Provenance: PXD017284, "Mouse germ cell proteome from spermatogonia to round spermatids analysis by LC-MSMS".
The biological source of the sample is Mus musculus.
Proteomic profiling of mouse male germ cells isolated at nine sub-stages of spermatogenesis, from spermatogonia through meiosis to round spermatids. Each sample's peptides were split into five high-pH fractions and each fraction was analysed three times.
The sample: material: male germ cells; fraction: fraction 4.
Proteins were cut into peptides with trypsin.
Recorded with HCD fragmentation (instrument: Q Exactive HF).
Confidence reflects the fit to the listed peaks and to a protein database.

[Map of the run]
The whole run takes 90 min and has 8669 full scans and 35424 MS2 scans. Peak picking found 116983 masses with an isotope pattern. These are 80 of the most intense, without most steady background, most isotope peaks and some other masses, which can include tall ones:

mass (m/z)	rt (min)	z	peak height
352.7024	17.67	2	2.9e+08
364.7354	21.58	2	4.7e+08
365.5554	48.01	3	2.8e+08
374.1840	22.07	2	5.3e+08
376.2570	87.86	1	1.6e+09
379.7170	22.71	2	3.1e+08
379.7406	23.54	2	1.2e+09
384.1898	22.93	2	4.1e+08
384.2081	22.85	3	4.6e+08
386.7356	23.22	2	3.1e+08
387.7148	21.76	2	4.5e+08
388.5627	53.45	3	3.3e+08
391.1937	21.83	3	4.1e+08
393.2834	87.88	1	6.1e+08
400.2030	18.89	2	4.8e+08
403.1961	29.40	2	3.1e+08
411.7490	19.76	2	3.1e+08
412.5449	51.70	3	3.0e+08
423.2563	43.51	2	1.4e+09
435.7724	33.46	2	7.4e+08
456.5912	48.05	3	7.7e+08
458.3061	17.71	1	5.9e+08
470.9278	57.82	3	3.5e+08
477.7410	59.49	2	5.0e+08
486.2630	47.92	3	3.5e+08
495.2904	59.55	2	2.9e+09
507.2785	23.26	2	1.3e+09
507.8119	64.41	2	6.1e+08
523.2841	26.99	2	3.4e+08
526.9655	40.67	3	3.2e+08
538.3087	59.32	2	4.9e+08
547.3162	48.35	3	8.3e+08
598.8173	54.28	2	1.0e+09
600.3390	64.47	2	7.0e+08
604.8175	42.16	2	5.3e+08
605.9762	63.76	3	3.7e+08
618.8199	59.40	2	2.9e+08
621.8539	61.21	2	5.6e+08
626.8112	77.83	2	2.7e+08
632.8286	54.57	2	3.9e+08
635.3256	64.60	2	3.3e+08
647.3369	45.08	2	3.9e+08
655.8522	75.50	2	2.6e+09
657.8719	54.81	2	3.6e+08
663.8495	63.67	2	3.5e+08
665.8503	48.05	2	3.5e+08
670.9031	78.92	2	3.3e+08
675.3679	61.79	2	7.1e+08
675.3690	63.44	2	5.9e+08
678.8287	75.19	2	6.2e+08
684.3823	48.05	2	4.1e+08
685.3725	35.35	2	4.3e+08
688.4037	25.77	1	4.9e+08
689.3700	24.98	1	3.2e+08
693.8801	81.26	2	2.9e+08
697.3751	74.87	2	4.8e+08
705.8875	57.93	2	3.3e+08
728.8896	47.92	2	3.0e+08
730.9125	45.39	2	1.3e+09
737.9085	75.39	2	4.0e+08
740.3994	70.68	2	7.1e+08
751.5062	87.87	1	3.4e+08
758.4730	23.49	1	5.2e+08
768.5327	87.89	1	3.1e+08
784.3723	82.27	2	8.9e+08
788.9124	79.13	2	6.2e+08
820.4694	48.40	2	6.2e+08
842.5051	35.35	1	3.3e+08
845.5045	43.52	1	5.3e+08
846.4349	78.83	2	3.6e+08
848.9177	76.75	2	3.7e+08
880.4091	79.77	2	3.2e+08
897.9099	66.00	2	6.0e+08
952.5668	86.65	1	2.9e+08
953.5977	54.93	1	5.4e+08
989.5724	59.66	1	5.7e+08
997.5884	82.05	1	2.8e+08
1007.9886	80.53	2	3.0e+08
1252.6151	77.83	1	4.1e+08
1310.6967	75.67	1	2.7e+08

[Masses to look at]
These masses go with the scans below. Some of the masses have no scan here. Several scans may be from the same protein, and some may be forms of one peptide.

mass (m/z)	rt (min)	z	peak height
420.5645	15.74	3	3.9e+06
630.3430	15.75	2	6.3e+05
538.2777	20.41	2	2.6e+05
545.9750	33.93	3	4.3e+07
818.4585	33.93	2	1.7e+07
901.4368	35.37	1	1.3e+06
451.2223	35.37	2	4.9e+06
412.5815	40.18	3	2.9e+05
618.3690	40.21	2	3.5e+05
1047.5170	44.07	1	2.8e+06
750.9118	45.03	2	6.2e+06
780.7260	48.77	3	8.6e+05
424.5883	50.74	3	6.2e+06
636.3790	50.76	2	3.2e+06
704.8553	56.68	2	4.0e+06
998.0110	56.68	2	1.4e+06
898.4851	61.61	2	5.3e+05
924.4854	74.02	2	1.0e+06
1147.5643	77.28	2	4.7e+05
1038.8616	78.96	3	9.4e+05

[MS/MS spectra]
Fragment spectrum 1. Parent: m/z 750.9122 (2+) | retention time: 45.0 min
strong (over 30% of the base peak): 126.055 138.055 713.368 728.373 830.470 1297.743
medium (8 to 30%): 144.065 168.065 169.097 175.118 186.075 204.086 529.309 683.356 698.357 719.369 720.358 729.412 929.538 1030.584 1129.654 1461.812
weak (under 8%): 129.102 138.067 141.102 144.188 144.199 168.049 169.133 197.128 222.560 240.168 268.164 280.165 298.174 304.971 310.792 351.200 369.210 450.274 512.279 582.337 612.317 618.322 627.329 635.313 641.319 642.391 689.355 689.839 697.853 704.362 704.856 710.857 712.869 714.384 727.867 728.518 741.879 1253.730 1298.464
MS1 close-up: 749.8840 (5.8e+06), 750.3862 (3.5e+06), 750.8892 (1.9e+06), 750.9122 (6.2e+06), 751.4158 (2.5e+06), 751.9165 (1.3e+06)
Ranked matches: {"APVTVTSLPASVR, carrying O-linked sugar of composition HexNAc1 (+203.079 Da) at an undetermined site": "90%"}
Source protein: Host cell factor 1 (Hcfc1, Q61191)
Explained peaks:
- 1297.743: Y0
- 138.055: oxonium HexNAc fragment
- 830.470: y8
- 204.086: oxonium HexNAc
- 1030.584: y10
- 168.065: oxonium HexNAc-2H2O
- 169.097: b2
- 186.075: oxonium HexNAc-H2O
- 529.309: y5
- 144.065: oxonium HexNAc fragment
- 1129.654: y11
- 929.538: y9
- 175.118: y1
- 141.102: a2
- 351.200: b4-H2O
- 268.164: b3
- 280.165: int(PVT-H2O)
- 169.133: int(PV-CO)
- 369.210: b4
- 298.174: int(PVT)
- 197.128: int(PV)
- 642.391: y6
- 450.274: b5-H2O
- 512.279: y5-NH3
- 240.168: a3

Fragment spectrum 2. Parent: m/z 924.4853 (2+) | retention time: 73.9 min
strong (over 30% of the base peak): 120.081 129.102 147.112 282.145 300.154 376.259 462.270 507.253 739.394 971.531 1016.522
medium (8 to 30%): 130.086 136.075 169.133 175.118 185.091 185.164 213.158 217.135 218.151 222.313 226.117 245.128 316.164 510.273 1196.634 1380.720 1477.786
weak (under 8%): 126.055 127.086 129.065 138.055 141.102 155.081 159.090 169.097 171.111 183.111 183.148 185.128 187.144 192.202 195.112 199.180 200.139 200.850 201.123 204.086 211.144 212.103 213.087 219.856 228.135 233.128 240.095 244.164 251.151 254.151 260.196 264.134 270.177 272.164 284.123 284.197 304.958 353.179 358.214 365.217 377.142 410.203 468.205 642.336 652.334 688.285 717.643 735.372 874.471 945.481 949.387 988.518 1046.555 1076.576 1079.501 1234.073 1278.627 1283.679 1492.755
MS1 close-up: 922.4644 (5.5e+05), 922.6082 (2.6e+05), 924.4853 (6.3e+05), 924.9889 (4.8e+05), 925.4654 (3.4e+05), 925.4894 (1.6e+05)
Ranked matches: {"ADLAPPSPQPPMLAPFAK": "99%"}
Source protein: Transcription initiation factor TFIID subunit 3 (Taf3, Q5HZG4)
Explained peaks:
- 739.394: y14++
- 971.531: y9
- 129.102: y1-H2O
- 462.270: y4
- 300.154: b3
- 120.081: imm. F
- 282.145: b3-H2O
- 147.112: y1
- 507.253: int(PPSPQ)
- 1477.786: y14
- 218.151: y2
- 245.128: int(PF)
- 1196.634: y11
- 226.117: int(PQ)
- 217.135: int(PF-CO)
- 130.086: y1-NH3
- 510.273: int(PPMLA)
- 316.164: int(APF)
- 1380.720: y13
- 185.091: int(PS)
- 169.097: int(AP)
- 195.112: int(PP)
- 201.123: y2-NH3
- 272.164: a3
- 874.471: y8
- 1283.679: y12
- 185.128: int(LA)
- 410.203: int(PSPQ)
- 365.217: y3
- 652.334: b7
- 353.179: b4-H2O
- 642.336: y12++
- 200.139: y2-H2O
- 141.102: int(AP-CO)

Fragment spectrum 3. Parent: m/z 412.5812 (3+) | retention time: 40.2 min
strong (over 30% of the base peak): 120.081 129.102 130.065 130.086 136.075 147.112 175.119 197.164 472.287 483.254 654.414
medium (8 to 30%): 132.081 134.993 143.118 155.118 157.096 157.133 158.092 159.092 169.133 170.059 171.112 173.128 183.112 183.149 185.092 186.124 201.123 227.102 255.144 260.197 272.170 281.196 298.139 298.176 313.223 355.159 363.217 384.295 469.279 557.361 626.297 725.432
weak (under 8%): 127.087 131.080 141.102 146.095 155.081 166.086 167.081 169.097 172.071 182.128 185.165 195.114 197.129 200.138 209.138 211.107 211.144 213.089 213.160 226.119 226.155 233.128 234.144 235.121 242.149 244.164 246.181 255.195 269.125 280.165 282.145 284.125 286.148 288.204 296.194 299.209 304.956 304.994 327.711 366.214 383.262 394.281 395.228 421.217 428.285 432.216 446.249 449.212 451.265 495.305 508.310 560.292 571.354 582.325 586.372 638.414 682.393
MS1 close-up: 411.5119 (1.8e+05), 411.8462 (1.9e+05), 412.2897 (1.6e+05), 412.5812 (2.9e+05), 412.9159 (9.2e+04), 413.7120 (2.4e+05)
Ranked matches: {"KGPEAVPPSLLK": "98%"}
Source protein: Focadhesin (Focad, A2AKG8)
Explained peaks:
- 129.102: y1-H2O
- 130.086: y1-NH3
- 147.112: y1
- 654.414: y6
- 483.254: b5
- 557.361: y5
- 260.197: y2
- 186.124: b2
- 327.711: y6++
- 233.128: b5-H2O++
- 169.097: b2-NH3
- 582.325: b6

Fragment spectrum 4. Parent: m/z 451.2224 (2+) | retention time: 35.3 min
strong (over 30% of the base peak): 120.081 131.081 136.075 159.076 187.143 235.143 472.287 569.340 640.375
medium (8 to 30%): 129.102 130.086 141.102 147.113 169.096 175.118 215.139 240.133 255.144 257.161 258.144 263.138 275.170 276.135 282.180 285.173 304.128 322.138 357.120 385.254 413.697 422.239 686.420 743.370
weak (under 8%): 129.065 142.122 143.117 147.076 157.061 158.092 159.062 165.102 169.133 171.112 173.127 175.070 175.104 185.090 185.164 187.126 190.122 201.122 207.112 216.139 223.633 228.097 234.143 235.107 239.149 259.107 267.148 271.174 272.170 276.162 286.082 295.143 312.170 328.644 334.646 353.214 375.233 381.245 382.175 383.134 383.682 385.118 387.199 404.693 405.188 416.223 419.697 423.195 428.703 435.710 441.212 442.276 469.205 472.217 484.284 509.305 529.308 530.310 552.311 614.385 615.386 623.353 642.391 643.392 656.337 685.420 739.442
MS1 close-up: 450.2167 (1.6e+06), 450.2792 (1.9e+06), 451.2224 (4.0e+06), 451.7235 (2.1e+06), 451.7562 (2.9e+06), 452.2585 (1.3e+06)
Ranked matches: {"SASSFFQK": "95%"}
Source protein: 40S small subunit processome assembly factor 1 (Fsaf1, Q8CIL4)
Explained peaks:
- 131.081: a2
- 120.081: imm. F
- 159.076: b2
- 743.370: y6
- 129.102: y1-H2O
- 258.144: y2-NH3
- 304.128: int(SSF-H2O)
- 422.239: y3
- 147.113: y1
- 322.138: int(SSF)
- 275.170: y2
- 257.161: y2-H2O
- 130.086: y1-NH3
- 656.337: y5
- 228.097: b3-H2O
- 469.205: int(SSFF)
- 382.175: int(SFF)

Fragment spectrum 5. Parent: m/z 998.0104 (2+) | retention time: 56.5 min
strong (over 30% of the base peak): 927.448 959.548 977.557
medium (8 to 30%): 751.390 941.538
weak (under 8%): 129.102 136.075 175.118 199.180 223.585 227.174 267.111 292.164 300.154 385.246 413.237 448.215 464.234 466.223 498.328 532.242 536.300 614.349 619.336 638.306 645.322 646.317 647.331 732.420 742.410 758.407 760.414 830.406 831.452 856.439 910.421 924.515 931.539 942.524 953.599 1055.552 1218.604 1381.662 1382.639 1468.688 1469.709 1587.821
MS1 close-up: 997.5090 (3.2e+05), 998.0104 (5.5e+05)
Ranked matches: {"LLEGLSYYKPPSPSSAER via the M+1 peak": "99%"}
Source protein: Nucleoporin NUP188 (Nup188, Q6ZQH8)
Explained peaks:
- 927.448: y9
- 1055.552: y10
- 1218.604: y11
- 1468.688: y13
- 175.118: y1
- 199.180: a2
- 227.174: b2
- 413.237: b4
- 1381.662: y12
- 830.406: y8
- 646.317: y6
- 910.421: y9-NH3
- 300.154: int(LEG)
- 136.075: imm. Y
- 385.246: a4
- 532.242: y5-NH3
- 464.234: y9++
- 758.407: b7-H2O

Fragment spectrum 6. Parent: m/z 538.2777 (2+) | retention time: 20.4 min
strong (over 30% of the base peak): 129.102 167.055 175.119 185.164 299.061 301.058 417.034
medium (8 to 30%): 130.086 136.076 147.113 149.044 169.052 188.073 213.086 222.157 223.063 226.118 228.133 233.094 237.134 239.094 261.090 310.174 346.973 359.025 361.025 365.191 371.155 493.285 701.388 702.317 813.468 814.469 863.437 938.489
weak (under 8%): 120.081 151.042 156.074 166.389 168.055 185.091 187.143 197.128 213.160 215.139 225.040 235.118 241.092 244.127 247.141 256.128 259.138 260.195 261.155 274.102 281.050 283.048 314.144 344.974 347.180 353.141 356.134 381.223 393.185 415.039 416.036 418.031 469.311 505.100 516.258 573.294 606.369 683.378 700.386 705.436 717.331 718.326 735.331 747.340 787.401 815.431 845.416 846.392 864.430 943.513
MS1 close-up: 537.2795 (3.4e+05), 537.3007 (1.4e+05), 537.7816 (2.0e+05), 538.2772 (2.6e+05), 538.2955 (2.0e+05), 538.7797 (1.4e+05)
Ranked matches: none found

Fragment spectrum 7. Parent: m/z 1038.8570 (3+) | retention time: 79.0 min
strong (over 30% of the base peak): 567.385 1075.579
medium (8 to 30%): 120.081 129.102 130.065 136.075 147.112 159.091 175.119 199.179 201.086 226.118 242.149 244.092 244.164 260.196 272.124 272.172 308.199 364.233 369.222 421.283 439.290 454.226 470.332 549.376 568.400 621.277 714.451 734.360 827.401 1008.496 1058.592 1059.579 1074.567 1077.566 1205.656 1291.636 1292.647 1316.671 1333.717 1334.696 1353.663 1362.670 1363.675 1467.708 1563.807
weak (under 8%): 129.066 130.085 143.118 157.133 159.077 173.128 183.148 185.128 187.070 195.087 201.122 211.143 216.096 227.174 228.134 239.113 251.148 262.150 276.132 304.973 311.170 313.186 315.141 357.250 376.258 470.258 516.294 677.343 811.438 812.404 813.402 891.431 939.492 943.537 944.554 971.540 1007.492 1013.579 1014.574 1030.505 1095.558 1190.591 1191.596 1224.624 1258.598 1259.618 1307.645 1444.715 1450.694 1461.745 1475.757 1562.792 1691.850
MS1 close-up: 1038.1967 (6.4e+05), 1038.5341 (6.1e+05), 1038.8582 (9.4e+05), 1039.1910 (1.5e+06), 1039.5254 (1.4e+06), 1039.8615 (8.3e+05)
Ranked matches: {"ILHGFKDQVGEENWQQFSEQFPPLLK": "99%"}
Source protein: Transportin-2 (Tnpo2, Q99LG2)
Explained peaks:
- 567.385: y5
- 1205.656: y10
- 1058.592: y9
- 364.233: b3
- 159.091: imm. W
- 120.081: imm. F
- 129.102: y1-H2O
- 470.332: y4
- 714.451: y6
- 147.112: y1
- 1333.717: y11
- 1362.670: b23-H2O++
- 260.196: y2
- 199.179: a2
- 1077.566: b10-H2O
- 734.360: b13++
- 1353.663: b12
- 827.401: b14++
- 1467.708: b13
- 1316.671: y11-NH3
- 244.092: int(DQ)
- 130.085: y1-NH3
- 187.070: int(GE)
- 1461.745: y12
- 971.540: y8
- 939.492: b8
- 183.148: int(PL-CO)
- 1444.715: y24++
- 891.431: b15++
- 1224.624: b11
- 211.143: int(PL)
- 276.132: int(QF)
- 470.258: b8++
- 159.077: int(GE-CO)
- 195.087: int(HG)
- 216.096: int(DQ-CO)
- 227.174: b2
- 251.148: int(LH)
- 1475.757: b25-H2O++
- 228.134: int(QV)
- 677.343: b12++
- 1030.505: y17-NH3++
- 811.438: b7
- 315.141: int(WQ)
- 1450.694: b13-NH3

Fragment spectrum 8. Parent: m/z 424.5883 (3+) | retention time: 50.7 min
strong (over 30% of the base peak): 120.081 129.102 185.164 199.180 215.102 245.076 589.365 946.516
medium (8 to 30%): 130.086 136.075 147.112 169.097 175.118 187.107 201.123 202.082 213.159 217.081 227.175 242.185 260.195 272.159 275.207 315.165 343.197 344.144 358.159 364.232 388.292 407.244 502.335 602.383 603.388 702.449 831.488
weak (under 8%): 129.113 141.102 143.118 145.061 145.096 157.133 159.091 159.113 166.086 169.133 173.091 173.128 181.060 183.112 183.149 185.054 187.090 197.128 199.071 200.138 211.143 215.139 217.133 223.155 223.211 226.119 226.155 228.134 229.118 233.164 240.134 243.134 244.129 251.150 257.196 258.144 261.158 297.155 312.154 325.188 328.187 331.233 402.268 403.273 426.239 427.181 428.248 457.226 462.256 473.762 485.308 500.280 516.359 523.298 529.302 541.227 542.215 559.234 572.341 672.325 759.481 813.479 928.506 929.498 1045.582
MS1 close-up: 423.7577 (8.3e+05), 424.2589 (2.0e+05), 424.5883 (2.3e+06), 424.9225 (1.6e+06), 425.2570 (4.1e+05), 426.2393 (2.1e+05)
Ranked matches: {"IIVDELSNLKK": "99%"}
Source protein: Asnsd1 upstream reading frame (Asdurf, A0A494BB10)
Explained peaks:
- 199.180: a2
- 129.102: y1-H2O
- 946.516: y8
- 589.365: y5
- 147.112: y1
- 702.449: y6
- 130.086: y1-NH3
- 275.207: y2
- 227.175: b2
- 831.488: y7
- 315.165: int(LSN)
- 344.144: int(VDE)
- 358.159: int(DEL)
- 502.335: y4
- 388.292: y3
- 407.244: y7-H2O++
- 813.479: y7-H2O
- 457.226: int(IVDE)
- 473.762: y8++
- 572.341: y5-NH3
- 1045.582: y9
- 328.187: int(IVD)
- 928.506: y8-H2O
- 257.196: y2-H2O
- 485.308: y4-NH3
- 929.498: y8-NH3
- 297.155: int(LSN-H2O)
- 428.248: int(LSNL)
- 523.298: y9++
Probably co-isolated: SGVSLAALK (2+), giving b2 145.061, b3 244.129, y2 260.195, y3 331.233, y4 402.268, y6 602.383

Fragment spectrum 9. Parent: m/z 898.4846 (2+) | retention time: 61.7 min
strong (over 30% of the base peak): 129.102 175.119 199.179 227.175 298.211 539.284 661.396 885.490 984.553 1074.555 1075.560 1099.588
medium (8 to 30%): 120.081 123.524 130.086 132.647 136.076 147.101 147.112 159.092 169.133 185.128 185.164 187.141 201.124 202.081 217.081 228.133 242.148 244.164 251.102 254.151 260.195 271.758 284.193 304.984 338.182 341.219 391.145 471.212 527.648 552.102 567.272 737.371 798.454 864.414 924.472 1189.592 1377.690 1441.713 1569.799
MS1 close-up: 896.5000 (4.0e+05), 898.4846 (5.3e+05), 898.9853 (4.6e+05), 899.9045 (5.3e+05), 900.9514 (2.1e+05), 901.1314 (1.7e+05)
Ranked matches: {"ILGADNIDVSHPIIYR": "99%"}
Source protein: Protein fem-1 homolog B (Fem1b, Q9Z2G0)
Explained peaks:
- 1099.588: y9
- 661.396: y5
- 199.179: a2
- 885.490: y7
- 175.119: y1
- 227.175: b2
- 984.553: y8
- 136.076: imm. Y
- 1569.799: y14
- 228.133: int(NI)
- 284.193: b3
- 338.182: y2
- 567.272: b6-NH3
- 798.454: y6
- 242.148: int(LGA)

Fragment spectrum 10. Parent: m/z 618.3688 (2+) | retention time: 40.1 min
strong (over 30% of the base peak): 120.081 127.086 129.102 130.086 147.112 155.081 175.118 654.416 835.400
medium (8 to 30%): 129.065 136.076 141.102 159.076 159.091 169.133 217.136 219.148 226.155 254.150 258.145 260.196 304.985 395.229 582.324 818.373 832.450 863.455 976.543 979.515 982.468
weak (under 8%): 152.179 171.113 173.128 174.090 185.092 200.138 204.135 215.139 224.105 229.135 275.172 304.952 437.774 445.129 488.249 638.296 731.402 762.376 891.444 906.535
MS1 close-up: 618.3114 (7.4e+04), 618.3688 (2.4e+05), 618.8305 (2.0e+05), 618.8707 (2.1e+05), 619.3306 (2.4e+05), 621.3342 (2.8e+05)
The same neutral mass as scan 3, at another charge and at about the same time. The peaks in common include scan 3's b6, y1, y2 and y6.
Ranked matches: {"KGPEAVPPSLLK": "90%"}
Source protein: Focadhesin (Focad, A2AKG8)
Explained peaks:
- 129.102: y1-H2O
- 147.112: y1
- 130.086: y1-NH3
- 654.416: y6
- 582.324: b6
- 260.196: y2
- 395.229: int(PPSL)
- 976.543: b10
- 863.455: b9
Probably co-isolated: TGVFTNTAGLQK (2+), giving b2 159.076, b3 258.145, y2 275.172, y7 731.402, y8 832.450, y9 979.515

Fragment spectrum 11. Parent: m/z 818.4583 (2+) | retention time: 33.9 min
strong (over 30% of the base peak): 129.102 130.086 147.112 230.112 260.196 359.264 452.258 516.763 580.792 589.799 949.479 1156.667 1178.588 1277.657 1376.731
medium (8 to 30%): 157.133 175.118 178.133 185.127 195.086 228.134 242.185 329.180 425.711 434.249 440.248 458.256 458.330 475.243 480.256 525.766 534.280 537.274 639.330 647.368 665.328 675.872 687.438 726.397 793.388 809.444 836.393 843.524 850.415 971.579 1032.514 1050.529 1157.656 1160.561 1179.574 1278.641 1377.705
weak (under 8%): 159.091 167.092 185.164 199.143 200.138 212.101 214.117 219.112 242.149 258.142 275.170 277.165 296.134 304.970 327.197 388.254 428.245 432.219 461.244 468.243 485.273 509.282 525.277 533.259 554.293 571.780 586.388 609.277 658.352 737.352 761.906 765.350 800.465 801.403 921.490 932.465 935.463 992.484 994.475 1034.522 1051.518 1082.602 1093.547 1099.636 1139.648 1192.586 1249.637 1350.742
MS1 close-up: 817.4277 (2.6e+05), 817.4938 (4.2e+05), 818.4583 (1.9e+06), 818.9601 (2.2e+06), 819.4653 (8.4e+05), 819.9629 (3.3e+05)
Ranked matches: {"IATGHGQQGVTQVVLK": "99%"}
Source protein: Host cell factor 1 (Hcfc1, Q61191)
Explained peaks:
- 260.196: y2
- 147.112: y1
- 1156.667: y11
- 129.102: y1-H2O
- 359.264: y3
- 949.479: b10
- 1178.588: b12
- 1277.657: b13
- 130.086: y1-NH3
- 589.799: b12++
- 452.258: a5
- 1376.731: b14
- 230.112: int(TQ)
- 580.792: b12-H2O++
- 516.763: b11-H2O++
- 480.256: b5
- 665.328: b7
- 647.368: y12++
- 458.330: y4
- 687.438: y6
- 639.330: b13++
- 1050.529: b11
- 850.415: b9
- 793.388: b8
- 1032.514: b11-H2O
- 843.524: y8
- 185.127: b2
- 726.397: y14++
- 475.243: b10++
- 329.180: int(VTQ)
- 525.766: b11++
- 242.185: y2-H2O
- 971.579: y9
- 1160.561: b12-H2O
- 537.274: b6
- 809.444: p-H2O++
- 157.133: a2
- 195.086: int(GH)
- 675.872: y13++
- 425.711: b9++
- 228.134: int(QV)
- 258.142: int(GVT)
- 212.101: int(TQ-H2O)
- 586.388: y5
- 200.138: int(QV-CO)
- 1099.636: y10
- 296.134: int(TGH)
- 761.906: y15++
- 1082.602: y10-NH3
- 1350.742: y13
- 199.143: int(VV)
- 167.092: int(GH-CO)
- 1139.648: y11-NH3
- 428.245: int(VTQV)
- 509.282: a6
- 932.465: b10-NH3
- 921.490: a10

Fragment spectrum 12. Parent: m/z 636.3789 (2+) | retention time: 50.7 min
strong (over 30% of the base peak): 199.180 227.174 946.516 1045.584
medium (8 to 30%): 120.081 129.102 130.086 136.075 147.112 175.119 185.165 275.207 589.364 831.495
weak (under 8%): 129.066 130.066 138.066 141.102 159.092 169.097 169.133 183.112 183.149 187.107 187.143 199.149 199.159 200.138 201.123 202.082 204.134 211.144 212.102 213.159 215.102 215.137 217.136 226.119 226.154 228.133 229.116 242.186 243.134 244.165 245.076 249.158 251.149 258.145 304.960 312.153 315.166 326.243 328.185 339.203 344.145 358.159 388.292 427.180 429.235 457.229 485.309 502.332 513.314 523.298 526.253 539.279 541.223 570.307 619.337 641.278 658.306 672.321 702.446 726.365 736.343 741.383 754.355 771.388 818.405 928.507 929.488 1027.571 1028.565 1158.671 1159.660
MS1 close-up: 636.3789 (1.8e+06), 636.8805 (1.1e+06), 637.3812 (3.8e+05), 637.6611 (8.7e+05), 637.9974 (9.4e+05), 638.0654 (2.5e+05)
The same neutral mass as scan 8, at another charge and at about the same time. Shared peaks include scan 8's y3, y4, y5, y6, y7, y8, y9 and y9++.
Ranked matches: {"IIVDELSNLKK": "99%"}
Source protein: Asnsd1 upstream reading frame (Asdurf, A0A494BB10)
Explained peaks:
- 199.180: a2
- 1045.584: y9
- 227.174: b2
- 946.516: y8
- 129.102: y1-H2O
- 147.112: y1
- 589.364: y5
- 831.495: y7
- 185.165: int(IV-CO)
- 130.086: y1-NH3
- 275.207: y2
- 1158.671: y10
- 702.446: y6
- 344.145: int(VDE)
- 215.102: int(VD)
- 358.159: int(DEL)
- 523.298: y9++
- 457.229: int(IVDE)
- 315.166: int(LSN)
- 245.076: int(DE)
- 502.332: y4
- 201.123: int(LS)
- 1028.565: y9-NH3
- 187.107: int(VD-CO)
- 242.186: int(LK)
- 202.082: int(SN)
- 388.292: y3
- 1027.571: y9-H2O
- 183.112: int(LS-H2O)
- 213.159: int(IV)
- 570.307: b5
- 328.185: int(IVD)
- 929.488: y8-NH3
- 200.138: int(NL-CO)
- 228.133: int(NL)
- 215.137: int(EL-CO)
- 928.507: y8-H2O
- 243.134: int(EL)
- 326.243: b3
- 485.309: y4-NH3

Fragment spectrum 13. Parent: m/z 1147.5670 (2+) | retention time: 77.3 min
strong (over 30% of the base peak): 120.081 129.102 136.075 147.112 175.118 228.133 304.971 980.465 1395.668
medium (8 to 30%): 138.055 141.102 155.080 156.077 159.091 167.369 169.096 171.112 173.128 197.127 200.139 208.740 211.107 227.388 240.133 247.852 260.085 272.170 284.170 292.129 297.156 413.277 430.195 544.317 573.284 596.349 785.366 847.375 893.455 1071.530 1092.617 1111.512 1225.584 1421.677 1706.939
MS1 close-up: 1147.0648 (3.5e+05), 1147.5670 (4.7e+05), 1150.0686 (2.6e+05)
Ranked matches: {"VQLGGSDQLGNIMSGYEFIHK via the M+1 peak": "90%"}
Source protein: Tyrosine--tRNA ligase, mitochondrial (Yars2, Q8BYL4)
Explained peaks:
- 129.102: y1-H2O
- 228.133: b2
- 136.075: imm. Y
- 120.081: imm. F
- 1395.668: y12
- 147.112: y1
- 980.465: y8
- 284.170: y2
- 211.107: b2-NH3
- 1111.512: y9
- 260.085: int(GSD)
- 200.139: a2
- 171.112: int(LG)
- 893.455: y7
- 785.366: b8
- 544.317: y4

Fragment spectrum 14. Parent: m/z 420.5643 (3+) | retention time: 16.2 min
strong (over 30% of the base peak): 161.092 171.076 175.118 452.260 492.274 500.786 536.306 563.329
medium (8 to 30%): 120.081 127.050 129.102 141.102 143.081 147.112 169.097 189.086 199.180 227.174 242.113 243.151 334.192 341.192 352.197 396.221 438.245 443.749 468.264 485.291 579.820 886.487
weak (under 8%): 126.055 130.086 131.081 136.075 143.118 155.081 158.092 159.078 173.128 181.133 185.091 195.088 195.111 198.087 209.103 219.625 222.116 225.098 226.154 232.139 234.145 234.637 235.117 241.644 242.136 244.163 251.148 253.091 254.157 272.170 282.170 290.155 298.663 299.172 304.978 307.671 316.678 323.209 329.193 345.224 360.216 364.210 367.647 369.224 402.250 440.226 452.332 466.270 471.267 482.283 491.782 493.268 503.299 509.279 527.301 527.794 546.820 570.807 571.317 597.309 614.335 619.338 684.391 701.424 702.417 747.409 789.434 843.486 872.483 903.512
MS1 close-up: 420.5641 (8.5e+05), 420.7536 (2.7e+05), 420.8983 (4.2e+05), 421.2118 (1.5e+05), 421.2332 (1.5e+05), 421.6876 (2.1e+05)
Ranked matches: {"TSAPPSRPPPPR": "99%"}
Source protein: Bridging integrator 2 (Bin2, D3Z6Q9)
Explained peaks:
- 500.786: y9++
- 452.260: y8++
- 171.076: b2-H2O
- 175.118: y1
- 536.306: y10++
- 563.329: y5
- 161.092: a2
- 492.274: y9-NH3++
- 579.820: y11++
- 886.487: y8-NH3
- 141.102: int(AP-CO)
- 189.086: b2
- 242.113: b3-H2O
- 334.192: y9+++
- 443.749: y8-NH3++
- 341.192: int(PSR)
- 169.097: int(AP)
- 352.197: y3-NH3
- 438.245: int(PPSR)
- 272.170: y2
- 158.092: y1-NH3
- 789.434: y7-NH3
- 369.224: y3
- 466.270: y4
- 131.081: int(SA-CO)
- 491.782: y9-H2O++
- 185.091: int(PS)
- 527.794: y10-NH3++
- 903.512: y8
- 195.111: int(PP)
- 527.301: y10-H2O++
- 159.078: int(SA)
- 282.170: y5++
- 360.216: y6++

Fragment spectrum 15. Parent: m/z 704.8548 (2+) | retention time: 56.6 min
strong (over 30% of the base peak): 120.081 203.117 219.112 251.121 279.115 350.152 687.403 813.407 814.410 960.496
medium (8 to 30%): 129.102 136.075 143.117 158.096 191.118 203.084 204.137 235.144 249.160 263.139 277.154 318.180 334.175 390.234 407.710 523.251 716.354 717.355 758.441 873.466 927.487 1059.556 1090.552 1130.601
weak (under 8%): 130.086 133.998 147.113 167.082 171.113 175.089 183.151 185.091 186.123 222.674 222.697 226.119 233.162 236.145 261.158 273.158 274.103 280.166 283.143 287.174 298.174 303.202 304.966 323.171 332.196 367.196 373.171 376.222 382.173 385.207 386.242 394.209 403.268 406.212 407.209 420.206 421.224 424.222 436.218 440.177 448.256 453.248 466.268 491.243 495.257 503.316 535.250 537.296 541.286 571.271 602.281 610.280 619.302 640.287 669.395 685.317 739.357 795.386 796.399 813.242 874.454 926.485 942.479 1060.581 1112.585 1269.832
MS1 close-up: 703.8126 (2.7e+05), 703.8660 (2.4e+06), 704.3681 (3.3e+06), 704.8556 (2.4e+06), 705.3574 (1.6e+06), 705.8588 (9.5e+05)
Ranked matches: {"FMAVSDAPSLSVGK": "99%"}
Source protein: Focadhesin (Focad, A2AKG8)
Explained peaks:
- 279.115: b2
- 251.121: a2
- 120.081: imm. F
- 350.152: b3
- 960.496: y10
- 687.403: y7
- 1130.601: y12
- 390.234: y4
- 758.441: y8
- 1059.556: y11
- 204.137: y2
- 129.102: y1-H2O
- 873.466: y9
- 303.202: y3
- 147.113: y1
- 503.316: y5
- 280.166: int(PSL-H2O)
- 298.174: int(PSL)
- 385.207: int(PSLS)
- 274.103: int(SDA)
- 130.086: y1-NH3
- 373.171: int(AVSD)
- 186.123: y2-H2O
- 669.395: y7-H2O
- 942.479: y10-H2O
- 1112.585: y12-H2O
Probably co-isolated: FAVYLPPQAESGK (2+), giving b2 219.112, b3 318.180, y4 420.206, y5 491.243, y6 619.302, y7 716.354, y8 813.407

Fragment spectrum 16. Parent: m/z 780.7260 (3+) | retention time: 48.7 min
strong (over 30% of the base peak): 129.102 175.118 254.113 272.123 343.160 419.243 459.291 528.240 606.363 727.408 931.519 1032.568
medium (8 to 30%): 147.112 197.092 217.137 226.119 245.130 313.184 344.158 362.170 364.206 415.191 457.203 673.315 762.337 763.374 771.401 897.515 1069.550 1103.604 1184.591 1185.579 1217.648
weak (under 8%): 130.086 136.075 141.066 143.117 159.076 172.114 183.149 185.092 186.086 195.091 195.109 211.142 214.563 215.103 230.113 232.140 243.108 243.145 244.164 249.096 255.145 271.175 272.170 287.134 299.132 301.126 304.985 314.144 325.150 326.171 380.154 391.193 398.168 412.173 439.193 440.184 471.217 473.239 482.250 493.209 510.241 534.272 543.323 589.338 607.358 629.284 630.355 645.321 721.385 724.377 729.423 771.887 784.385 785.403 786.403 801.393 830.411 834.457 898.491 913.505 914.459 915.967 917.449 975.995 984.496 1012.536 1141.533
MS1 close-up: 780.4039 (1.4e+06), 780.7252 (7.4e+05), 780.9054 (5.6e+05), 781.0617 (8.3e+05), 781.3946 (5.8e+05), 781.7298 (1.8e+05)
Ranked matches: {"MLQHYLQNKN[+0.9840]GDGLPSAVTPR": "98%"}
Source protein: Nucleoporin NUP188 (Nup188, Q6ZQH8)
Explained peaks:
- 727.408: y7
- 343.160: int(GDGL)
- 175.118: y1
- 1184.591: y12
- 217.137: a2
- 897.515: y9
- 1069.550: y11
- 364.206: y7++
- 673.315: b5
- 415.191: int(NKN[+0.9840]G)
- 245.130: b2
- 786.403: b6
- 272.170: y2
- 630.355: y6
- 914.459: b7
- 510.241: b4
- 975.995: y18-NH3++
- 915.967: y17++
- 482.250: a4
- 543.323: y5
- 1012.536: y10
- 136.075: imm. Y
- 984.496: b18++
- 255.145: y2-NH3

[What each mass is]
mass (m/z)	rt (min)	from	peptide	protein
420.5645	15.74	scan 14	TSAPPSRPPPPR	Bin2
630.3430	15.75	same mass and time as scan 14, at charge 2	TSAPPSRPPPPR	Bin2
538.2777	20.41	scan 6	unknown	-
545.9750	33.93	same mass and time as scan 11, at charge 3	IATGHGQQGVTQVVLK	Hcfc1
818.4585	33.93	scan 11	IATGHGQQGVTQVVLK	Hcfc1
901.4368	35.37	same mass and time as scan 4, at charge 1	SASSFFQK	Fsaf1
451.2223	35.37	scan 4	SASSFFQK	Fsaf1
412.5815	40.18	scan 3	KGPEAVPPSLLK	Focad
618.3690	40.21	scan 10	KGPEAVPPSLLK	Focad
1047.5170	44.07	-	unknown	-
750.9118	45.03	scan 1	APVTVTSLPASVR with O-linked sugar of composition HexNAc1 (+203.079 Da); the site is not settled	Hcfc1
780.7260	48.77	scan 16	MLQHYLQNKN[+0.9840]GDGLPSAVTPR	Nup188
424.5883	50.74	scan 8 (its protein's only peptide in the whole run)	IIVDELSNLKK	Asdurf (rests on one peptide)
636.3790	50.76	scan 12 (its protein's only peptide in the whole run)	IIVDELSNLKK	Asdurf (rests on one peptide)
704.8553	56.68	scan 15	FMAVSDAPSLSVGK	Focad
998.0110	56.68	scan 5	LLEGLSYYKPPSPSSAER via the M+1 peak	Nup188
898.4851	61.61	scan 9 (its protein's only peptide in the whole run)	ILGADNIDVSHPIIYR	Fem1b (rests on one peptide)
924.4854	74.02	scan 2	ADLAPPSPQPPMLAPFAK	Taf3
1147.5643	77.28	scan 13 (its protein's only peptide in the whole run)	VQLGGSDQLGNIMSGYEFIHK via the M+1 peak	Yars2 (rests on one peptide)
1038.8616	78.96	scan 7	ILHGFKDQVGEENWQQFSEQFPPLLK	Tnpo2

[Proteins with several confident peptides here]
- Scans 1 and 11: 2 peptides of Host cell factor 1 (Hcfc1, Q61191). These scans cover residues 512-524 and 821-836 of its 2045 residues.
- Scans 3, 10 and 15: 2 peptides of Focadhesin (Focad, A2AKG8). These scans cover residues 564-577 and 1374-1385 of its 1798 residues.
- Scans 5 and 16: 2 peptides of Nucleoporin NUP188 (Nup188, Q6ZQH8). These scans cover residues 43-60 and 1497-1517 of its 1759 residues.